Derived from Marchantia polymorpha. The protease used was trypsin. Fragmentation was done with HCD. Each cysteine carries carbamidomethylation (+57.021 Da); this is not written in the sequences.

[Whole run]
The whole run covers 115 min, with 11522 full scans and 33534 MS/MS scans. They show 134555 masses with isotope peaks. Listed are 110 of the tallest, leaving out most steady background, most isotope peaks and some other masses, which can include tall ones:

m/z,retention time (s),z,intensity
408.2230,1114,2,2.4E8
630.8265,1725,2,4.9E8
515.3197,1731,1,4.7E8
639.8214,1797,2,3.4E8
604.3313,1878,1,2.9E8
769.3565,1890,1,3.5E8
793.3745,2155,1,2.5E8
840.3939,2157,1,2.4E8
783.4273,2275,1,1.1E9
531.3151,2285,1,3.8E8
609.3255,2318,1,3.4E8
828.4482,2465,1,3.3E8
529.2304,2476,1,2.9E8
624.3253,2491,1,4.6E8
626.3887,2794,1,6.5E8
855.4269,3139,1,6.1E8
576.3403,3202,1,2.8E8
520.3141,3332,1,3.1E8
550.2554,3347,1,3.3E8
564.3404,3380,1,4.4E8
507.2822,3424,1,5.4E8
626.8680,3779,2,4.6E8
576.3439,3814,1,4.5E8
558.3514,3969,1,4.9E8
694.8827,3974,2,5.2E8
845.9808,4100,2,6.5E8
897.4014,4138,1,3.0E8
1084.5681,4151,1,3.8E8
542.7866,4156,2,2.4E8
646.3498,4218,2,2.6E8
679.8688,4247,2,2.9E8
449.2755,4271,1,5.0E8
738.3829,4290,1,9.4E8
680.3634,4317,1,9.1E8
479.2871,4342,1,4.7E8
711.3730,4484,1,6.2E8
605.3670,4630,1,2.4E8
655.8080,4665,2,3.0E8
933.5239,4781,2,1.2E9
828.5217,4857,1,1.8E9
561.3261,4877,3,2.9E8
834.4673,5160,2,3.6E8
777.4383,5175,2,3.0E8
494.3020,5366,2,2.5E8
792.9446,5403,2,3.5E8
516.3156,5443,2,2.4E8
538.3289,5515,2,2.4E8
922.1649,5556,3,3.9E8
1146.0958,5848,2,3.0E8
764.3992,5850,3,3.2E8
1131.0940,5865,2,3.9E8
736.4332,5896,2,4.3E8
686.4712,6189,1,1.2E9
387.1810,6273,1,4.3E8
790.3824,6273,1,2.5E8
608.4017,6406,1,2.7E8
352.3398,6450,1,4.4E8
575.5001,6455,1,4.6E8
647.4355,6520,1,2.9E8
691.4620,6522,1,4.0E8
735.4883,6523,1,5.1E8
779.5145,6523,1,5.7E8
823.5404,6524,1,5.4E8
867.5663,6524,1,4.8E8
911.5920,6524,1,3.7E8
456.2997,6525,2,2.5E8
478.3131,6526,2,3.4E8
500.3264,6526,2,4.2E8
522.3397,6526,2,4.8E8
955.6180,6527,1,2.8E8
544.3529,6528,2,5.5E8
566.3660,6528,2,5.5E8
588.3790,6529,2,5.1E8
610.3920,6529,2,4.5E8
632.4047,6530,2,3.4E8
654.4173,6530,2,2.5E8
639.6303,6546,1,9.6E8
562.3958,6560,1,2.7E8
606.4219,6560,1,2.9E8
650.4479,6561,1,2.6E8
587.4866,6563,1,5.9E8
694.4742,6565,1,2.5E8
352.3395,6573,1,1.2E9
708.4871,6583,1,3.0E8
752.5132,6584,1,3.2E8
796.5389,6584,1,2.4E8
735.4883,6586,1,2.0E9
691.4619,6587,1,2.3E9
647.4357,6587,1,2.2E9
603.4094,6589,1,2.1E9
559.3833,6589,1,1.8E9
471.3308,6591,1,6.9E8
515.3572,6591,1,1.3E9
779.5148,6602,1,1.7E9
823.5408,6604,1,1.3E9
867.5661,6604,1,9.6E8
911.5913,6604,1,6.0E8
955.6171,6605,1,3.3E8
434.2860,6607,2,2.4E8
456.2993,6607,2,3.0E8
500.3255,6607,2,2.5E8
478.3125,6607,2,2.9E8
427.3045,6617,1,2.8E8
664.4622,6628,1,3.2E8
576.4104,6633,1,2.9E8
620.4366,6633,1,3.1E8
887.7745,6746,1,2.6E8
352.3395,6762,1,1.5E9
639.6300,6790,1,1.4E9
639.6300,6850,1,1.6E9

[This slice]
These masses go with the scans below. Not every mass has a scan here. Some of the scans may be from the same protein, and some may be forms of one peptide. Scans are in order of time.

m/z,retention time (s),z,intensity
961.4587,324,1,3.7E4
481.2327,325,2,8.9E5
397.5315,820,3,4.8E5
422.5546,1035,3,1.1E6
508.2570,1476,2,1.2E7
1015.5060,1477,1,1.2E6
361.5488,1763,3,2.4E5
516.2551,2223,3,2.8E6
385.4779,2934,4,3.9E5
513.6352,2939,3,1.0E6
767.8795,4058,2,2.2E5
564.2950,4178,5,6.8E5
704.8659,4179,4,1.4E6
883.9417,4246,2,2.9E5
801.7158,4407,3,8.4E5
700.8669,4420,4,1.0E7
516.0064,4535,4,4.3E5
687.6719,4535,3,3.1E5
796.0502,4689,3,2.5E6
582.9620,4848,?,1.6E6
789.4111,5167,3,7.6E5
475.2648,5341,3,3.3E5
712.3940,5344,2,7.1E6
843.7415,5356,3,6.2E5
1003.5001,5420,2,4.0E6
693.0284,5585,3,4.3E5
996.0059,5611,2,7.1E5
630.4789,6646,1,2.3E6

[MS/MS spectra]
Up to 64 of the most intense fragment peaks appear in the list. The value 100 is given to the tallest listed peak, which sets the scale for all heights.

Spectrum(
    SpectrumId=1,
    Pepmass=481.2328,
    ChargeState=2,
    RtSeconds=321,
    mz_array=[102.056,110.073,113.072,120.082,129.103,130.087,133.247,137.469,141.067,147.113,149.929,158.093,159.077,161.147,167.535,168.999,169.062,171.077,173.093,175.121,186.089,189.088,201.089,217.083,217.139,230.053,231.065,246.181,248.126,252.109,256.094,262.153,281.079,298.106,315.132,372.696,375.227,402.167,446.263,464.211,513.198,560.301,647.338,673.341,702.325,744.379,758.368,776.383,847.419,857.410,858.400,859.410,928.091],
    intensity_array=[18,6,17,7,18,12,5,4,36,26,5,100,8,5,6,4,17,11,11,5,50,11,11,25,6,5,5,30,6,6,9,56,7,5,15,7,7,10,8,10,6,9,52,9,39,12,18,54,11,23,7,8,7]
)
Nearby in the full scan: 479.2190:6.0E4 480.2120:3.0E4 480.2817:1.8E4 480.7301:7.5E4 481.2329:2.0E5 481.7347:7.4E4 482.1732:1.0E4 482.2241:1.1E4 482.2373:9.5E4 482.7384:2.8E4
Putative peptide: NAESNAEVK (confidence 99%)
Peak annotations: immonium E 102.056, y1-H2O 129.103, y1-NH3 130.087, y1 147.113, a2 158.093, b2-NH3 169.062, internal AE-CO 173.093, b2 186.089, internal ES-CO 189.088, internal AE 201.089, internal ES 217.083, y2 246.181, b3-NH3 298.106, b3 315.132, y3 375.227, b4 402.167, y4 446.263, y5 560.301, y6 647.338, y7-H2O 758.368, y7 776.383, y8 847.419

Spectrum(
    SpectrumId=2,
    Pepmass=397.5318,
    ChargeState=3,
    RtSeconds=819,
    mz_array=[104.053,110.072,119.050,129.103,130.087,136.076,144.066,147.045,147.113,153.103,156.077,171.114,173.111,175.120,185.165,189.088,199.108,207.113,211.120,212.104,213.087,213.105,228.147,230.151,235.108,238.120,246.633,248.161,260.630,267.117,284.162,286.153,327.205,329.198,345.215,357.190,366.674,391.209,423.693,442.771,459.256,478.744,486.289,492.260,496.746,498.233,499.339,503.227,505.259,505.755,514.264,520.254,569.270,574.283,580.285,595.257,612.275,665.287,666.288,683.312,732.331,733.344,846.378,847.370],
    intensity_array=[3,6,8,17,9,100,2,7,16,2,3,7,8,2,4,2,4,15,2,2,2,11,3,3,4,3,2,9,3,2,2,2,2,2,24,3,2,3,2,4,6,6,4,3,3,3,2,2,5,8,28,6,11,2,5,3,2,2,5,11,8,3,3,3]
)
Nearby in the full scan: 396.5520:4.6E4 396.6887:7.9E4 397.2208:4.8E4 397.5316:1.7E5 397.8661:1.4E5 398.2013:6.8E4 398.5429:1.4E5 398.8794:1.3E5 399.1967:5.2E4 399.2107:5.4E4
Putative peptide: YAREPDNPTK (confidence 99%)
Peak annotations: y1-H2O 129.103, y1-NH3 130.087, immonium Y 136.076, y1 147.113, internal PT-CO 171.114, y3(2+) 173.111, internal PT 199.108, a2 207.113, internal NP 212.104, internal PD 213.087, internal AR 228.147, y2-H2O 230.151, b2 235.108, y2 248.161, b4(2+) 260.630, internal RE 286.153, y3-H2O 327.205, y3 345.215, internal ARE 357.190, b6(2+) 366.674, b3 391.209, b7(2+) 423.693, y4 459.256, y8(2+) 478.744, a4 492.260, internal REPD 498.233, b4-NH3 503.227, y9-H2O(2+) 505.259, y9-NH3(2+) 505.755, y9(2+) 514.264, b4 520.254, y5 574.283, b6 732.331, b7 846.378

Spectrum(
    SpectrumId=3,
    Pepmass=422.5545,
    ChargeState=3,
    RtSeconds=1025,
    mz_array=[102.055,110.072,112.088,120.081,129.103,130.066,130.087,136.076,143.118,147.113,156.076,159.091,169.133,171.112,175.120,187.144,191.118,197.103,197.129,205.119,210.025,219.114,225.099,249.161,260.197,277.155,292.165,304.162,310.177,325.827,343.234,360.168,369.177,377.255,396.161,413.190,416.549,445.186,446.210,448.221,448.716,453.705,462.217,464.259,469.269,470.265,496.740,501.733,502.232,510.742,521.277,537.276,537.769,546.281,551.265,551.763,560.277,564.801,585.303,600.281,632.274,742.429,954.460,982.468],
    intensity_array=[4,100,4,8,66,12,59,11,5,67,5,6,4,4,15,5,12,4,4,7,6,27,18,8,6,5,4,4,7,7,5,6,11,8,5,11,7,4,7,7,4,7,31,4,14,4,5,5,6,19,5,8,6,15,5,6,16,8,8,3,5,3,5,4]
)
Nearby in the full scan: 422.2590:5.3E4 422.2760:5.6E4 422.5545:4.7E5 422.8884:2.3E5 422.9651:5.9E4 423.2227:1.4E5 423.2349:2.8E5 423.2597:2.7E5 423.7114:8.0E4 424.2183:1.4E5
Putative peptide: HSNGQGRWPVK (confidence 99%)
Peak annotations: immonium H 110.072, immonium R-NH3 112.088, y1-H2O 129.103, y1-NH3 130.087, y1 147.113, immonium W 159.091, internal PV-CO 169.133, a2 197.103, internal PV 197.129, b2 225.099, y3 343.234, b7-H2O(2+) 360.168, b7(2+) 369.177, b4 396.161, prec-H2O(3+) 416.549, b8-NH3(2+) 453.705, b8(2+) 462.217, y8(2+) 464.259, b9-H2O(2+) 501.733, b9-NH3(2+) 502.232, b9(2+) 510.742, y9(2+) 521.277, b10-H2O(2+) 551.265, b10-NH3(2+) 551.763, b10(2+) 560.277, y10(2+) 564.801, y6 742.429

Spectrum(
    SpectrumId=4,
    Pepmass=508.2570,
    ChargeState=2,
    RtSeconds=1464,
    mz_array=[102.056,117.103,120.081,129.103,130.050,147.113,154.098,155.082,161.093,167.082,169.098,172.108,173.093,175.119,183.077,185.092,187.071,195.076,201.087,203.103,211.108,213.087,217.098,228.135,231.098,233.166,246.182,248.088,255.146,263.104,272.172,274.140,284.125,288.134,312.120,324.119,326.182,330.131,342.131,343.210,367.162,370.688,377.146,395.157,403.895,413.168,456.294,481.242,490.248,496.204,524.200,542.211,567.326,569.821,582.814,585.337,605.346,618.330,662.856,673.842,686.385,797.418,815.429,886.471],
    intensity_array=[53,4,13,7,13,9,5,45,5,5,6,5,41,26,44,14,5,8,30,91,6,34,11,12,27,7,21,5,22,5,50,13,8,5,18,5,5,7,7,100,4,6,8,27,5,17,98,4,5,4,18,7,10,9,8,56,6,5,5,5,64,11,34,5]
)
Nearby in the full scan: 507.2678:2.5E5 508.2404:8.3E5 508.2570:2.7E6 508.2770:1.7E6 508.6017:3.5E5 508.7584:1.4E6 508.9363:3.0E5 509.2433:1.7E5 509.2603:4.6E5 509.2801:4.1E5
Putative peptide: EAETEIAPR (confidence 99%)
Peak annotations: a1 102.056, internal AP 169.098, a2 173.093, y1 175.119, b2-H2O 183.077, b2 201.087, internal ET-CO 203.103, internal ET-H2O 213.087, internal ET 231.098, y2-NH3 255.146, y2 272.172, b3-H2O 312.120, y3-NH3 326.182, b3 330.131, y3 343.210, b4-H2O 413.168, y4 456.294, b5-H2O 542.211, y5-H2O 567.326, y5 585.337, y6 686.385, y7-H2O 797.418, y7 815.429, y8 886.471

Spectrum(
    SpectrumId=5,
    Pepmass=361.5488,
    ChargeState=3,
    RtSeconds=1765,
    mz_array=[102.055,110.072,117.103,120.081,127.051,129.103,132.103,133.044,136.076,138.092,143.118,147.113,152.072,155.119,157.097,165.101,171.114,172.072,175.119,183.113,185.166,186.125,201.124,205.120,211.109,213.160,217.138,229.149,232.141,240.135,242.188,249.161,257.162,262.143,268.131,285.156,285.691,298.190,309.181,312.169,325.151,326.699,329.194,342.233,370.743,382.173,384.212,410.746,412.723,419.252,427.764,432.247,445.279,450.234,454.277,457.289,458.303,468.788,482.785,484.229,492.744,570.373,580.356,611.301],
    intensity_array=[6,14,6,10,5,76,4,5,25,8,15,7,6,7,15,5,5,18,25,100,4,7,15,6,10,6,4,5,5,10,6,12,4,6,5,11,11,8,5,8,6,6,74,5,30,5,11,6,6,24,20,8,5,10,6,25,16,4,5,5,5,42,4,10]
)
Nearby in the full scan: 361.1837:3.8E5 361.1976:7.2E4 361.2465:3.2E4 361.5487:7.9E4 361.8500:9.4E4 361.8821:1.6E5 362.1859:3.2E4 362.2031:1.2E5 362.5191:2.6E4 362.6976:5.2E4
Putative peptide: EVNGIIKPGR (confidence 99%)
Peak annotations: a1 102.055, y3(2+) 165.101, y1 175.119, a2 201.124, b2-H2O 211.109, y4(2+) 229.149, y2 232.141, internal NGI 285.156, y5(2+) 285.691, y3-NH3 312.169, b3-H2O 325.151, y3 329.194, y6(2+) 342.233, y7(2+) 370.743, b4-H2O 382.173, y8-NH3(2+) 419.252, y8(2+) 427.764, y4 457.289, y9-NH3(2+) 468.788, y5 570.373

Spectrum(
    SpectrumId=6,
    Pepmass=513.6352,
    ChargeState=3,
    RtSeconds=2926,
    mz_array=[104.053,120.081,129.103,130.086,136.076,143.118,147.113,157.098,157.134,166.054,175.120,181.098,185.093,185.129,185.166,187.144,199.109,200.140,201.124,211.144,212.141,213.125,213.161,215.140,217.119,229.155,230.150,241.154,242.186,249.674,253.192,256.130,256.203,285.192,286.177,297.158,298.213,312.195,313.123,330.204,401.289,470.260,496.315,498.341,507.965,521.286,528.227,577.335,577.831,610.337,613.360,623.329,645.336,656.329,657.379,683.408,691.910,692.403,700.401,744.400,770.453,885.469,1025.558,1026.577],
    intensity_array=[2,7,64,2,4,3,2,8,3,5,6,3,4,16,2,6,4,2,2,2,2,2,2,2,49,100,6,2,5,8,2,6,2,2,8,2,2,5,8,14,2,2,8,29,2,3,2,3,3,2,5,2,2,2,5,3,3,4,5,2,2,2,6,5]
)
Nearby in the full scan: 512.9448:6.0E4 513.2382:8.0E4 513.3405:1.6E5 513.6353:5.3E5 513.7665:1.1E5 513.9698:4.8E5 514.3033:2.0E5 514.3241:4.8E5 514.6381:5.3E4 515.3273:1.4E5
Putative peptide: GVTKKPDLSDPILR (confidence 99%)
Peak annotations: a2 129.103, b2 157.098, y1 175.120, a3 230.150, y4(2+) 249.674, y3 401.289, y4 498.341, prec-NH3(3+) 507.965, b10(2+) 521.286, y10(2+) 577.335, y10(2+) isotope 577.831, y12(2+) 691.910, y6 700.401, y9 1025.558

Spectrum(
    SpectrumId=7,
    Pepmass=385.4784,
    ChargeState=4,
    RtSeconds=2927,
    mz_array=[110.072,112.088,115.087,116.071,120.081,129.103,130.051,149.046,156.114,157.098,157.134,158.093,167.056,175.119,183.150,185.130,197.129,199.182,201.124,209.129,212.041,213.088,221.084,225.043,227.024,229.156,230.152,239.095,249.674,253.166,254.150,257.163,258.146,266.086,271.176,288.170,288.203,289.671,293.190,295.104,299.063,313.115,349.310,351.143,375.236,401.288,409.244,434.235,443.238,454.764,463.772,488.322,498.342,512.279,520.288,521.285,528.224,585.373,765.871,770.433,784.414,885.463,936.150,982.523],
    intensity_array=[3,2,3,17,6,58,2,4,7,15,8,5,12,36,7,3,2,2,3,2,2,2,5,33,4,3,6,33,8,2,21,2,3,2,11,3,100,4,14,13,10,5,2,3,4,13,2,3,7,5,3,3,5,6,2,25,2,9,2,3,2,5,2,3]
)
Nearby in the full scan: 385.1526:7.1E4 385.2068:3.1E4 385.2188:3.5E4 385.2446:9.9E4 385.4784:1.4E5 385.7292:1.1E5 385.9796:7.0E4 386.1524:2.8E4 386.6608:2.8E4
The same neutral mass as scan 6, in a different charge state and at about the same time. The peaks in common include that scan's b2, b10(2+), y1, y3, y4 and y4(2+).
Putative peptide: GVTKKPDLSDPILR (confidence 99%)
Peak annotations: immonium R-NH3 112.088, a2 129.103, b2 157.098, y1-NH3 158.093, y1 175.119, internal VT 201.124, internal PD 213.088, a3 230.152, y4(2+) 249.674, b3 258.146, y2-NH3 271.176, y2 288.203, y3 401.288, b9-H2O(2+) 454.764, b9(2+) 463.772, y4 498.342, b10-H2O(2+) 512.279, b10(2+) 521.285

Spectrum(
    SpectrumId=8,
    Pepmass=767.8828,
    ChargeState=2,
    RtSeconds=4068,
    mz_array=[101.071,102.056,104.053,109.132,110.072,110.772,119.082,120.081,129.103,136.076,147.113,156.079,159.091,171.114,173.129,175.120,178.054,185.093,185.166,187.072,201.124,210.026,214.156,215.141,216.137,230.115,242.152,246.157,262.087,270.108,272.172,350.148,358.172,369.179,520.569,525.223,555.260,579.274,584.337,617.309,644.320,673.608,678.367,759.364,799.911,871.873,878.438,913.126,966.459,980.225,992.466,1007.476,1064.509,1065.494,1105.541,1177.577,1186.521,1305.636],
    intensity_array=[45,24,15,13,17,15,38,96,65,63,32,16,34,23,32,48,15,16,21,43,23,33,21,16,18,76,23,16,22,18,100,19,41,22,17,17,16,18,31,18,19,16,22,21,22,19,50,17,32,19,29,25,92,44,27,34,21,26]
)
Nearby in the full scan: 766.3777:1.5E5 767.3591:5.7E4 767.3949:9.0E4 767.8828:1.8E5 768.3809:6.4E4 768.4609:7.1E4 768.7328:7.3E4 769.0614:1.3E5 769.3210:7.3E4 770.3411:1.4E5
Putative peptide: TQQLGEAESMLTAR (confidence 99%)
Peak annotations: immonium Q 101.071, immonium E 102.056, immonium M 104.053, y1 175.120, b2 230.115, y2 246.157, b3 358.172, y12-H2O(2+) 644.320, y6 678.367, prec-NH3(2+) 759.364, y8 878.438, y9 1007.476, y10 1064.509, y11 1177.577, y12 1305.636

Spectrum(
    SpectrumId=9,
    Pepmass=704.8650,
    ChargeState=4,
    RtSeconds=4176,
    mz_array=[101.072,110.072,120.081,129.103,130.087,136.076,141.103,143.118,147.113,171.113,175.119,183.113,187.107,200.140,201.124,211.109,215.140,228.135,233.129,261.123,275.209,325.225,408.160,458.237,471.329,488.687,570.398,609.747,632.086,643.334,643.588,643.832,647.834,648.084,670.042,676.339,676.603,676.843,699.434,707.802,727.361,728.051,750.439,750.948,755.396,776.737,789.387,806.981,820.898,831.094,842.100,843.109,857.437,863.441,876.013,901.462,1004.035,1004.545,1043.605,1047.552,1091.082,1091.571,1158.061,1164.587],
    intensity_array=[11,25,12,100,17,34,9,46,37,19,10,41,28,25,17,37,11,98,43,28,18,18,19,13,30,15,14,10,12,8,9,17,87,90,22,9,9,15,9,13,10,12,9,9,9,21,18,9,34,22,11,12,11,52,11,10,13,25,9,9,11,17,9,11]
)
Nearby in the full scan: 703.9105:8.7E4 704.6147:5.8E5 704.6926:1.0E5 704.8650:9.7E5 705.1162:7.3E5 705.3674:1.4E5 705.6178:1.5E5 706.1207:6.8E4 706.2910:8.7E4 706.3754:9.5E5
Putative peptide: INPYM[Oxidation]SSPCHIELTLSEKEVPVKK picked at isotope +1 (confidence 99%)
Peak annotations: immonium H 110.072, y1-H2O 129.103, y1-NH3 130.087, immonium Y 136.076, y1 147.113, a2 200.140, b2-NH3 211.109, b2 228.135, y2 275.209, internal PVK 325.225, internal PYM[Oxidation] 408.160, y4 471.329, y5 570.398, y22(4+) 647.834, y22(4+) isotope 648.084, y6 699.434, y13(2+) 750.439, y20(3+) 776.737, y14(2+) 806.981, y21(3+) 831.094, y22(3+) 863.441, y23(3+) 901.462, y9 1043.605, y19(2+) 1091.082

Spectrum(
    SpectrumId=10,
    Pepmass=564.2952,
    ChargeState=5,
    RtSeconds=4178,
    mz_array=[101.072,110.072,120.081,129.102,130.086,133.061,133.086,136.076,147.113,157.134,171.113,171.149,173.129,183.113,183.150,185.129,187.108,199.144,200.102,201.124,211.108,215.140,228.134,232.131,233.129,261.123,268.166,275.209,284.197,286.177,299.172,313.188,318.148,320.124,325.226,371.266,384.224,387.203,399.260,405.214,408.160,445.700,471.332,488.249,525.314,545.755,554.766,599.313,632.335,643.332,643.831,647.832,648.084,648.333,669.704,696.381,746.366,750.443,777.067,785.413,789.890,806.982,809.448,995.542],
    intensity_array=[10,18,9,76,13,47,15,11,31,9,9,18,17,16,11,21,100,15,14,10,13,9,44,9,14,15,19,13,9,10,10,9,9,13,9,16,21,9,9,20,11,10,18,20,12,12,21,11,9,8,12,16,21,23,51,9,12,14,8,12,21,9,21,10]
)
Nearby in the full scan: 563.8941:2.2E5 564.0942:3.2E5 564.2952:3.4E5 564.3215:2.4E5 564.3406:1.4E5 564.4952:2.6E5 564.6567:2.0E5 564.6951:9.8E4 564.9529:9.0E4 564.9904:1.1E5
Putative peptide: INPYM[Oxidation]SSPCHIELTLSEKEVPVKK picked at isotope +2 (confidence 90%)
Peak annotations: immonium H 110.072, y1-H2O 129.102, y1-NH3 130.086, immonium Y 136.076, y1 147.113, b2-NH3 211.108, b2 228.134, y2 275.209, internal PVK 325.226, internal PYM[Oxidation] 408.160, y4 471.332, b4 488.249, y17(3+) 669.704, y13(2+) 750.443, y14(2+) 806.982, y17-NH3(2+) 995.542

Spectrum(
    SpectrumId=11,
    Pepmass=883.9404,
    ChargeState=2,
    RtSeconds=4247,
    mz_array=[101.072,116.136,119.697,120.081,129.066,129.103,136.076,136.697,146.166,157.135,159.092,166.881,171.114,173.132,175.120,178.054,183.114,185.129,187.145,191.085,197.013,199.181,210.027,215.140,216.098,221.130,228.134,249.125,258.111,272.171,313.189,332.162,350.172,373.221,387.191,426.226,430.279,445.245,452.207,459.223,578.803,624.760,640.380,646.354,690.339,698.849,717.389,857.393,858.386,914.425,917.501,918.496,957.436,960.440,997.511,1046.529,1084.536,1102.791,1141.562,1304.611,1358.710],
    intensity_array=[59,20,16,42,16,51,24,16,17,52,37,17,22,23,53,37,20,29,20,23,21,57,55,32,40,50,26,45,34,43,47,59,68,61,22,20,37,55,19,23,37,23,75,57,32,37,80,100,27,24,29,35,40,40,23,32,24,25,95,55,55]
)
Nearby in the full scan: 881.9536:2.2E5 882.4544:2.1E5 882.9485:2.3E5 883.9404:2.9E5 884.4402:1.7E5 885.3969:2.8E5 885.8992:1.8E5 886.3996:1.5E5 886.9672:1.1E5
Putative peptide: TFTIYGSDQNPGITPR (confidence 99%)
Peak annotations: immonium Q 101.072, immonium F 120.081, immonium Y 136.076, y1 175.120, a2 221.130, b2 249.125, y2 272.171, b3-H2O 332.162, b3 350.172, y3 373.221, b4-H2O 445.245, y6 640.380, y9 997.511, y10 1084.536, y11 1141.562, y12 1304.611

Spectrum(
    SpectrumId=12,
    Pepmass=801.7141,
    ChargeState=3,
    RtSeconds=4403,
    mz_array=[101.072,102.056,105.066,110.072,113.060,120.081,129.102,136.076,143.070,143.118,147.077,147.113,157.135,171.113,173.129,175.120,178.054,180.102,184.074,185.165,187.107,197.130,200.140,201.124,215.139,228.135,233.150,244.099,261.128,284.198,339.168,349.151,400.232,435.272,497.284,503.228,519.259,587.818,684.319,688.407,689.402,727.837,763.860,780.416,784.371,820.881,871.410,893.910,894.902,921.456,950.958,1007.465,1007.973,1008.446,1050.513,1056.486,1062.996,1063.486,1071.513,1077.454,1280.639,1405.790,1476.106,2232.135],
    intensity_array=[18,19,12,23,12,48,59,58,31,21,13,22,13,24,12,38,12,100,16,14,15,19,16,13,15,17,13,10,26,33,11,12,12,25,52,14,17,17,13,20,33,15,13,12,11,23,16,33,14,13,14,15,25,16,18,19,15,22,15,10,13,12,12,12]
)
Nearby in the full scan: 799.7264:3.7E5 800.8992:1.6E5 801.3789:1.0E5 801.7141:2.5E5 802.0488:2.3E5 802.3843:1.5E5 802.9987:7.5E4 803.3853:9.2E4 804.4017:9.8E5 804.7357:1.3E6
Putative peptide: LM[Oxidation]QNLFNASSTEEDNEKFLR picked at isotope +1 (confidence 80%); alternatively LM[Oxidation]QNLFN[Deamidated]ASSTEEDNEKFLR (confidence 5%)
Either deamidation, or the instrument picked a heavier isotope.
Peak annotations, assuming the first: immonium Q 101.072, immonium E 102.056, immonium F 120.081, y1 175.120, b2-CH4SO 197.130, b2 261.128, y3 435.272, b4 503.228, y11(2+) 684.319, y12(2+) 727.837, y15(2+) 893.910, y17(2+) 1007.465, y17(2+) isotope 1007.973, y8 1050.513, y18-NH3(2+) 1062.996, y18(2+) 1071.513

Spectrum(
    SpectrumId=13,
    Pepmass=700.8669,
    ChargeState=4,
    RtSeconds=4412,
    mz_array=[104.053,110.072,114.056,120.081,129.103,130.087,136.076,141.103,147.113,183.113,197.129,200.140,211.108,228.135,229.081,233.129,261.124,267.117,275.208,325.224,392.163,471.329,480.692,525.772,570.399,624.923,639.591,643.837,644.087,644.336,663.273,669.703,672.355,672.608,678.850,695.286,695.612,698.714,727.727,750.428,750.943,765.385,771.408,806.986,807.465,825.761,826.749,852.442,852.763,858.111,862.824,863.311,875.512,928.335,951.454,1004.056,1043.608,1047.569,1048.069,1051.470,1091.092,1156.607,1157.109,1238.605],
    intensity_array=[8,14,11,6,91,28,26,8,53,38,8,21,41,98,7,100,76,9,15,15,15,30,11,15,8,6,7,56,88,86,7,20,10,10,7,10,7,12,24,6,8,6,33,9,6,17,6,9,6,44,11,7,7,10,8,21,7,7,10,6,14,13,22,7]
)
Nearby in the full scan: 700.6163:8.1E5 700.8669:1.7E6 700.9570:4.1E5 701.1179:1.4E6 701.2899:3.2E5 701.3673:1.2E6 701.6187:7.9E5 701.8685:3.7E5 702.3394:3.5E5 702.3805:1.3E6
Putative peptide: INPYMSSPCHIELTLSEKEVPVKK picked at isotope +1 (confidence 99%)
Peak annotations: immonium M 104.053, immonium H 110.072, y1-H2O 129.103, y1-NH3 130.087, immonium Y 136.076, y1 147.113, internal VP 197.129, a2 200.140, b2-NH3 211.108, b2 228.135, internal PY-CO 233.129, internal PY 261.124, y2 275.208, internal PVK 325.224, internal PYM 392.163, y4 471.329, y5 570.399, y22(4+) 643.837, y22(4+) isotope 644.087, y22(4+) 2nd isotope 644.336, y17(3+) 669.703, y18(3+) 698.714, y19(3+) 727.727, y20(3+) 771.408, y14(2+) 806.986, y21(3+) 825.761, y22(3+) 858.111, y15(2+) 875.512, y17(2+) 1004.056, y9 1043.608, y18(2+) 1047.569, y18(2+) isotope 1048.069, y19(2+) 1091.092, y20(2+) 1156.607, y20(2+) isotope 1157.109

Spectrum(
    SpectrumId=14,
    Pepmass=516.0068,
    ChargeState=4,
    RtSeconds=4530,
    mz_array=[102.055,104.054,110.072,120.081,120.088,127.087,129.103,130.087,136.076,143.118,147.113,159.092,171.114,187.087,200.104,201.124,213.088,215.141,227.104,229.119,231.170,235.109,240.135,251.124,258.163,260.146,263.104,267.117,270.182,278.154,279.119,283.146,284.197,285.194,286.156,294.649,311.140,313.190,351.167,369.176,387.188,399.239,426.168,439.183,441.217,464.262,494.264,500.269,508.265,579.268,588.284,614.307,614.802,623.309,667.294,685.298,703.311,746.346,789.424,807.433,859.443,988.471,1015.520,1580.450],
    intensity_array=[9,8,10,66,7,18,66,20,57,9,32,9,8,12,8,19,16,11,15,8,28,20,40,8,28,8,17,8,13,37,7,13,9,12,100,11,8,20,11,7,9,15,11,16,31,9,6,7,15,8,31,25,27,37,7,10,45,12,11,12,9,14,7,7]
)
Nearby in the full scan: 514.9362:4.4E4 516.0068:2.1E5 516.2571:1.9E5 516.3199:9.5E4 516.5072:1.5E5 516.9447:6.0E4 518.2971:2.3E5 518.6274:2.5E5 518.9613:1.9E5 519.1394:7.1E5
Putative peptide: EKELGIHPEPDIDFYMK (confidence 99%)
Peak annotations: a1 102.055, immonium M 104.054, immonium H 110.072, immonium F 120.081, y1-H2O 129.103, y1-NH3 130.087, immonium Y 136.076, internal LG-CO 143.118, y1 147.113, internal LG 171.114, internal DI-CO 201.124, internal PD 213.088, internal PE 227.104, internal DI 229.119, internal DF-CO 235.109, b2-H2O 240.135, y2-H2O 260.146, internal DF 263.104, y2 278.154, internal FY-CO 283.146, internal LGI 284.197, y4(2+) 294.649, internal FY 311.140, b3-H2O 369.176, b3 387.188, internal DFY 426.168, internal PEPD 439.183, y3 441.217, b4 500.269, b9-H2O(2+) 508.265, y9(2+) 579.268, y4 588.284, b11-H2O(2+) 614.307, b11-NH3(2+) 614.802, b11(2+) 623.309, internal PEPDID 667.294, y5-H2O 685.298, y5 703.311, b7-H2O 789.424, b7 807.433, b9-H2O 1015.520

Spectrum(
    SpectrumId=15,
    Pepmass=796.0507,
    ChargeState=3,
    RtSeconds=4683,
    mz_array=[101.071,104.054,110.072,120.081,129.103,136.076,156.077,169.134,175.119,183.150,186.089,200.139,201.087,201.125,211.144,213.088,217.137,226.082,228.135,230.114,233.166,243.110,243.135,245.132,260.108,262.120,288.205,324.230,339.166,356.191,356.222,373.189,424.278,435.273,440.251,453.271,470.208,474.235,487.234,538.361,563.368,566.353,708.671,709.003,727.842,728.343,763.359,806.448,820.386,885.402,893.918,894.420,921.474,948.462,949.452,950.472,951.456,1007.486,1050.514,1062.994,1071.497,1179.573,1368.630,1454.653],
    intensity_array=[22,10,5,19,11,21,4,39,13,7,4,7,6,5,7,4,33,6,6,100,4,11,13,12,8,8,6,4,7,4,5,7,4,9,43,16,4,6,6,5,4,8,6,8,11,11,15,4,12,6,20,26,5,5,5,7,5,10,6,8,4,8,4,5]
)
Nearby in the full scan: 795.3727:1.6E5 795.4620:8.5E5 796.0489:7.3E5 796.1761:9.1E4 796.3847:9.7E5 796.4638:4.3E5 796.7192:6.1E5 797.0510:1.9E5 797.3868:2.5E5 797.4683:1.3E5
Putative peptide: LMQNLFNASSTEEDNEKFLR (confidence 99%)
Peak annotations: immonium Q 101.071, immonium M 104.054, immonium F 120.081, y1 175.119, a2 217.137, b2 245.132, y2 288.205, internal QNL 356.191, b3 373.189, y3 435.273, b4-NH3 470.208, b4 487.234, y4 563.368, y12(2+) 727.842, y12(2+) isotope 728.343, y13(2+) 763.359, y6 806.448, y14(2+) 820.386, y15-NH3(2+) 885.402, y15(2+) 893.918, y15(2+) isotope 894.420, y7 921.474, y16(2+) 950.472, y17(2+) 1007.486, y8 1050.514, y18-NH3(2+) 1062.994, y18(2+) 1071.497, y9 1179.573, y12 1454.653

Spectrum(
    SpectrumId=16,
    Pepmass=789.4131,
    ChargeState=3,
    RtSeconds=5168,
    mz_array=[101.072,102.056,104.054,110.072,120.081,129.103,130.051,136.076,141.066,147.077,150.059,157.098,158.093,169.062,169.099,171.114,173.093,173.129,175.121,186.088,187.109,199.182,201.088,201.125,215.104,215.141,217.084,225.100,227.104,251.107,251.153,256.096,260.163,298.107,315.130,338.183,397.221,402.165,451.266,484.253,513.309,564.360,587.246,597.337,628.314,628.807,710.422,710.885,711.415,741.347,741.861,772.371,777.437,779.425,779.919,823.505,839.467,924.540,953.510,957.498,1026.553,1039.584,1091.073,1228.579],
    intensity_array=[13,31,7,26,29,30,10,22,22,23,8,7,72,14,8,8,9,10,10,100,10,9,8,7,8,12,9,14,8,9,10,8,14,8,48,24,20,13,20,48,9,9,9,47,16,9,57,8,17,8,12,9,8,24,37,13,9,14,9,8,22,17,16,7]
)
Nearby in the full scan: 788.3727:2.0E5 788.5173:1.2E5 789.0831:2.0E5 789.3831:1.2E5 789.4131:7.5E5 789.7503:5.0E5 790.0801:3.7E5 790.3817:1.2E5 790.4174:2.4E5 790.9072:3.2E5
Compared with scan 1, this peptide measures about 1404.77 Da heavier. Shared peaks include scan 1's b2, b3 and b4.
Putative peptide: NAESNAEVKGLDVDTLIISHIQ (confidence 99%)
Peak annotations: immonium Q 101.072, immonium E 102.056, immonium H 110.072, y1-NH3 130.051, y1 147.077, a2 158.093, b2-NH3 169.062, internal GL 171.114, internal AE-CO 173.093, internal IS-CO 173.129, b2 186.088, internal DV-CO 187.109, internal AE 201.088, internal IS 201.125, internal DV 215.104, internal TL 215.141, internal ES 217.084, internal SH 225.100, internal HI 251.153, y2 260.163, b3-NH3 298.107, b3 315.130, internal ISH 338.183, y3 397.221, b4 402.165, internal IISH 451.266, y4 484.253, b6 587.246, y5 597.337, y6 710.422, b15(2+) 772.371, y7 823.505, y19(2+) 1026.553, y9 1039.584, y20(2+) 1091.073, b12 1228.579

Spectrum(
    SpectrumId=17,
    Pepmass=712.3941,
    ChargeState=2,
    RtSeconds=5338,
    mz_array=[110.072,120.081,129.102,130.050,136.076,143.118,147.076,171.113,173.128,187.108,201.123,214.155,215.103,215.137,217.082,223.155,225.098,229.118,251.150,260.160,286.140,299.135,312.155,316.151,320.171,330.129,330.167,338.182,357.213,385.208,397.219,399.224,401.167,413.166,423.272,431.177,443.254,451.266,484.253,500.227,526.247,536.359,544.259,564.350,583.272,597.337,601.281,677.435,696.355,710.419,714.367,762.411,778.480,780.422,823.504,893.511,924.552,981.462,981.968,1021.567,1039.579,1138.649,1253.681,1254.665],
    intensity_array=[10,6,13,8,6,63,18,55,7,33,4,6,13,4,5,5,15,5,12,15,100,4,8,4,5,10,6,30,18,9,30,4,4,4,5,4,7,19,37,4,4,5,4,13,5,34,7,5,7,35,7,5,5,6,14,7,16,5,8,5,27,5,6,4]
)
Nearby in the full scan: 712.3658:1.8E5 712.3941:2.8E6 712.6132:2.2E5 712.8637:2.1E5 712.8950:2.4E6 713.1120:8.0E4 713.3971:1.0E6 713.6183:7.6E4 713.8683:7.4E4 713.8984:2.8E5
Compared with scan 16, the neutral mass is about 942.44 Da lighter. Shared peaks include scan 16's y1, y2, y3, y4, y5, y6, y7 and y9. Shifted by that mass: that scan's b12 to 286.140 (b3 here).
Putative peptide: GLDVDTLIISHIQ (confidence 99%)
Peak annotations: immonium H 110.072, y1-NH3 130.050, a2 143.118, y1 147.076, b2 171.113, internal IS-CO 173.128, internal DV-CO 187.108, internal IS 201.123, internal DV 215.103, internal TL 215.137, internal DT 217.082, internal HI-CO 223.155, internal SH 225.098, internal LD 229.118, internal HI 251.150, y2 260.160, b3 286.140, internal DTL-H2O 312.155, internal VDT 316.151, internal ISH-H2O 320.171, internal DVD 330.129, internal DTL 330.167, internal ISH 338.182, a4 357.213, b4 385.208, y3 397.219, internal DVDT 431.177, internal DTLI 443.254, internal IISH 451.266, y4 484.253, b6-H2O 583.272, y5 597.337, b6 601.281, b7-H2O 696.355, y6 710.419, b7 714.367, y7 823.504, y8 924.552, y9-H2O 1021.567, y9 1039.579, y10 1138.649, y11 1253.681

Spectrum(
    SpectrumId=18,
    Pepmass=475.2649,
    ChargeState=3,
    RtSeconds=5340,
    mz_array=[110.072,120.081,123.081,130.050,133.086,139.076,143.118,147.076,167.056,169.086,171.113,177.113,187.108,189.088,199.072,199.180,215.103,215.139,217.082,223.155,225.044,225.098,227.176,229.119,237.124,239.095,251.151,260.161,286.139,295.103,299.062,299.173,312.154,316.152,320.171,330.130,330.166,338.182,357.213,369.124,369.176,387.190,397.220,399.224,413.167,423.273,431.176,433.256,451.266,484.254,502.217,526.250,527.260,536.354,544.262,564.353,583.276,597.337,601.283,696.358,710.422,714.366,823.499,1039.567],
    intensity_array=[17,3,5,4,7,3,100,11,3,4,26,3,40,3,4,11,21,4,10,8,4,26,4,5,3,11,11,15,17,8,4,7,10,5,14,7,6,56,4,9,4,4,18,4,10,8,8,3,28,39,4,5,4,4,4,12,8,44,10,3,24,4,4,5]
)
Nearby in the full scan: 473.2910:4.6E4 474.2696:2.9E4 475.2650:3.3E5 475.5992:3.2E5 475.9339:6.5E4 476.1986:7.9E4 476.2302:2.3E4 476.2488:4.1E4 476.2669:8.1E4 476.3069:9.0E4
The same neutral mass as scan 17, in a different charge state and at about the same time. Shared peaks include that scan's y1, y2, y3, y4, y5, y6, y7 and y9.
Putative peptide: GLDVDTLIISHIQ (confidence 99%)
Peak annotations: immonium H 110.072, y1-NH3 130.050, a2 143.118, y1 147.076, b2 171.113, internal DV-CO 187.108, internal DT-CO 189.088, internal DT-H2O 199.072, internal LI-CO 199.180, internal DV 215.103, internal TL 215.139, internal DT 217.082, internal HI-CO 223.155, internal SH 225.098, internal LI 227.176, internal LD 229.119, internal HI 251.151, y2 260.161, b3 286.139, y5(2+) 299.173, internal DTL-H2O 312.154, internal VDT 316.152, internal ISH-H2O 320.171, internal DVD 330.130, internal DTL 330.166, internal ISH 338.182, y3 397.220, internal DVDT 431.176, internal IISH 451.266, y4 484.254, b6-H2O 583.276, y5 597.337, b6 601.283, b7-H2O 696.358, y6 710.422, b7 714.366, y7 823.499, y9 1039.567

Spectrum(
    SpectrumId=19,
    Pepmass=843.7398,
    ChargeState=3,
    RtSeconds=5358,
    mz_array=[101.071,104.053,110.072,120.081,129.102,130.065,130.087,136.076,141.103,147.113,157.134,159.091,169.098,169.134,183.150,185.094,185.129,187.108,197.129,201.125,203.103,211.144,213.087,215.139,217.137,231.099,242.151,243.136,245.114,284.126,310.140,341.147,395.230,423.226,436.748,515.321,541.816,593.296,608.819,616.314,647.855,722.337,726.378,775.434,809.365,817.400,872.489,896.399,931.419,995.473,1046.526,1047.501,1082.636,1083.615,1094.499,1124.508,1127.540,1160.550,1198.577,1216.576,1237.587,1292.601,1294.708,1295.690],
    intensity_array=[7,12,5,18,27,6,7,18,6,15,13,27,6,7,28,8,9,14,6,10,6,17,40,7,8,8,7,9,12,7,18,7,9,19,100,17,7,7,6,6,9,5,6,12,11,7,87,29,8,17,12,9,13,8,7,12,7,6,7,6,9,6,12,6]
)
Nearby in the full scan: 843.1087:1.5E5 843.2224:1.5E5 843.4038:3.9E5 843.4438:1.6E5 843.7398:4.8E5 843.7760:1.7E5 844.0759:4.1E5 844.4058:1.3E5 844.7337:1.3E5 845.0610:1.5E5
Putative peptide: IKEGYNPATWMLEVSSESVEMK picked at isotope +1 (confidence 70%); alternatively IKEGYN[Deamidated]PATWMLEVSSESVEMK (confidence 20%)
Either deamidation, or the instrument picked a heavier isotope.
Peak annotations, assuming the first: immonium M 104.053, y1-H2O 129.102, y1-NH3 130.087, immonium Y 136.076, y1 147.113, immonium W 159.091, y5 593.296, y6 722.337, y7 809.365, y8 896.399, y9 995.473, y10 1124.508, y11 1237.587

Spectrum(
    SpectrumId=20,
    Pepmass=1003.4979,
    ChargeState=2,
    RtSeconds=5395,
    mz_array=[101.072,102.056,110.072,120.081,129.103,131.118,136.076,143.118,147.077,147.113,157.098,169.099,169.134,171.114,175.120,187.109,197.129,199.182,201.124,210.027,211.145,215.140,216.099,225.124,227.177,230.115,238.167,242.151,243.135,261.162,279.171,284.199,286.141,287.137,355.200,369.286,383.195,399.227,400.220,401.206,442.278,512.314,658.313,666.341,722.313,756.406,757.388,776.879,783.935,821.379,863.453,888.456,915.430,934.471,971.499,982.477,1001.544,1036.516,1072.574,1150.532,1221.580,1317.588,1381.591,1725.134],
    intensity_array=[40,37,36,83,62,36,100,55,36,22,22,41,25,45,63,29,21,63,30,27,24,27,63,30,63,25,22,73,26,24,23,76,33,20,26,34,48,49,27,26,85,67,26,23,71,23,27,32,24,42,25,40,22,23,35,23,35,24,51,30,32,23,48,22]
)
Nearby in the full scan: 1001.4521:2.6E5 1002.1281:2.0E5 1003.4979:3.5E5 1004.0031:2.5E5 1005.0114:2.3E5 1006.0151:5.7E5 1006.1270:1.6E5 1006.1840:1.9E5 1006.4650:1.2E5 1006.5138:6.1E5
Putative peptide: ILGLDICADTLVGDDM[Oxidation]IR (confidence 99%)
Peak annotations: y1 175.120, a2 199.182, b2 227.177, b3 284.199, internal GLD 286.141, internal LGLD 399.227, internal ADTL 401.206, b5 512.314, y6 722.313, y7-CH4SO 757.388, y7 821.379, y8 934.471, b9 971.499, y10 1150.532, y11 1221.580, y12 1381.591

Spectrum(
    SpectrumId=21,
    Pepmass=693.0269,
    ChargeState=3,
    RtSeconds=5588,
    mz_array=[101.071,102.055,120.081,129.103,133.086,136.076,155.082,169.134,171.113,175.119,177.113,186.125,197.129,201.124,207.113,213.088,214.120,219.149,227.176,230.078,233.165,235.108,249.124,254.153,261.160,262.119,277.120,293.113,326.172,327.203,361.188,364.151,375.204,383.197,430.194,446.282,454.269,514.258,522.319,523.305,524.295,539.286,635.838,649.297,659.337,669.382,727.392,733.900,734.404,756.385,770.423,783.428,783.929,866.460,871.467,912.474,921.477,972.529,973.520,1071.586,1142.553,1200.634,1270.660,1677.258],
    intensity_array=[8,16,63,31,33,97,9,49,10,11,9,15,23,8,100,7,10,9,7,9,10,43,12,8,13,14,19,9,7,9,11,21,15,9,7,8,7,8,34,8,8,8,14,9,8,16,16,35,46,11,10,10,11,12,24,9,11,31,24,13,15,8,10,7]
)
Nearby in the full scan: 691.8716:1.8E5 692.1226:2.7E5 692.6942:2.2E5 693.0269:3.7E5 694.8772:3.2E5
Putative peptide: AYEFVPVKEFTEIFQTK picked at isotope +1 (confidence 75%)
Peak annotations: immonium Q 101.071, immonium E 102.055, immonium F 120.081, y1-H2O 129.103, immonium Y 136.076, a2 207.113, b2 235.108, b3 364.151, internal PVKE 454.269, y10(2+) 635.838, y12(2+) 733.900, y12(2+) isotope 734.404, y13(2+) 783.428, y13(2+) isotope 783.929, y7 866.460, y15-H2O(2+) 912.474, y15(2+) 921.477, y9 1142.553, y10 1270.660

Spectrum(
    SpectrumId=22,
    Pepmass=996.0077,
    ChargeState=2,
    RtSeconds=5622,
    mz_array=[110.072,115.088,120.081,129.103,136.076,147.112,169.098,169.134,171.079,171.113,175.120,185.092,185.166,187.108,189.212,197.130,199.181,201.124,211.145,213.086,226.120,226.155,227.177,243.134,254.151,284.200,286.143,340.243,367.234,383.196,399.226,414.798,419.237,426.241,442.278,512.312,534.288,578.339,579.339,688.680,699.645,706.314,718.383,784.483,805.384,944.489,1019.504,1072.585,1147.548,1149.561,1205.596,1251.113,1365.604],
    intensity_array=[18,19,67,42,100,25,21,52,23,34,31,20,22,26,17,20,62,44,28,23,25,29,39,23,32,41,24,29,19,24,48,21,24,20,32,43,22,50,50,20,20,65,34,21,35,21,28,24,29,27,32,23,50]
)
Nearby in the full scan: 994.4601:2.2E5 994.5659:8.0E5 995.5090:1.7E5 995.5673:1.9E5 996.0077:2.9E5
Putative peptide: ILGLDICADTLVGDDMIR picked at isotope +1 (confidence 99%)
Peak annotations: y1 175.120, a2 199.181, b2 227.177, b3 284.200, internal LGLD 399.226, y3 419.237, b5 512.312, y6 706.314, y7 805.384, y9 1019.504, y11 1205.596, y12 1365.604

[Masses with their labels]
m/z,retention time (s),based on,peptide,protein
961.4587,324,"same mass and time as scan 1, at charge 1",NAESNAEVK,Uncharacterized protein (A0A176WFA4)
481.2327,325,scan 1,NAESNAEVK,Uncharacterized protein (A0A176WFA4)
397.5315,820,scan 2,YAREPDNPTK,Uncharacterized protein (A0A176WFA4)
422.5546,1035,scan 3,HSNGQGRWPVK,Uncharacterized protein (A0A176WFA4)
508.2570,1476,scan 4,EAETEIAPR,Uncharacterized protein (A0A176WFA4)
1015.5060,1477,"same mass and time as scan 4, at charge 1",EAETEIAPR,Uncharacterized protein (A0A176WFA4)
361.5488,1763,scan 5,EVNGIIKPGR,ABC transporter domain-containing protein (A0AAF6B6N5)
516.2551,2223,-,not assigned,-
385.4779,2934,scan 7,GVTKKPDLSDPILR,petD
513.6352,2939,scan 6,GVTKKPDLSDPILR,petD
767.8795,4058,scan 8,TQQLGEAESMLTAR,Kinesin-like calmodulin-binding protein (A0A176WSK4)
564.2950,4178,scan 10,INPYM[Oxidation]SSPCHIELTLSEKEVPVKK picked at isotope +2,Uncharacterized protein (A0A176WFA4)
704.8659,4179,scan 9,INPYM[Oxidation]SSPCHIELTLSEKEVPVKK picked at isotope +1,Uncharacterized protein (A0A176WFA4)
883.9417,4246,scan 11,TFTIYGSDQNPGITPR,Kinesin-like calmodulin-binding protein (A0A176WSK4)
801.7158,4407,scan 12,LM[Oxidation]QNLFNASSTEEDNEKFLR picked at isotope +1 (uncertain),ABC transporter domain-containing protein (A0AAF6B6N5)
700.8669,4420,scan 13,INPYMSSPCHIELTLSEKEVPVKK picked at isotope +1,Uncharacterized protein (A0A176WFA4)
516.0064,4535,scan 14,EKELGIHPEPDIDFYMK,ABC transporter domain-containing protein (A0AAF6B6N5)
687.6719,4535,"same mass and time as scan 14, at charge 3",EKELGIHPEPDIDFYMK,ABC transporter domain-containing protein (A0AAF6B6N5)
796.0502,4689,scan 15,LMQNLFNASSTEEDNEKFLR,ABC transporter domain-containing protein (A0AAF6B6N5)
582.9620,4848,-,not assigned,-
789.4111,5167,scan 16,NAESNAEVKGLDVDTLIISHIQ,Uncharacterized protein (A0A176WFA4)
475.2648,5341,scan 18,GLDVDTLIISHIQ,Uncharacterized protein (A0A176WFA4)
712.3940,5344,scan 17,GLDVDTLIISHIQ,Uncharacterized protein (A0A176WFA4)
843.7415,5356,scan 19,IKEGYNPATWMLEVSSESVEMK picked at isotope +1 (uncertain),ABC transporter domain-containing protein (A0AAF6B6N5)
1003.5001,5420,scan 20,ILGLDICADTLVGDDM[Oxidation]IR,ABC transporter domain-containing protein (A0AAF6B6N5)
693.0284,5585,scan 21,AYEFVPVKEFTEIFQTK picked at isotope +1 (uncertain),"ABC transporter domain-containing protein (A0AAF6B6N5), if the peptide is right"
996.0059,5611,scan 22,ILGLDICADTLVGDDMIR picked at isotope +1,ABC transporter domain-containing protein (A0AAF6B6N5)
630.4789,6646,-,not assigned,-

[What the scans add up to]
- Scans 1, 2, 3, 4, 9, 10, 13, 16, 17 and 18: 7 peptides of Uncharacterized protein (AXG93_2018s1220, A0A176WFA4). These scans cover residues 4-13, 77-87, 98-119 and 137-169 of its 183 residues.
- Scans 5, 12, 14, 15, 19, 20 and 22: 5 peptides of ABC transporter domain-containing protein (Mp_4g05490, A0AAF6B6N5). These scans cover residues 121-140, 209-218, 309-325, 344-361 and 1181-1202 of its 1525 residues. Scan 21 may belong here too.
- Scans 8 and 11: 2 peptides of Kinesin-like calmodulin-binding protein (AXG93_4225s1170, A0A176WSK4). These scans cover residues 992-1005 and 1161-1176 of its 1457 residues.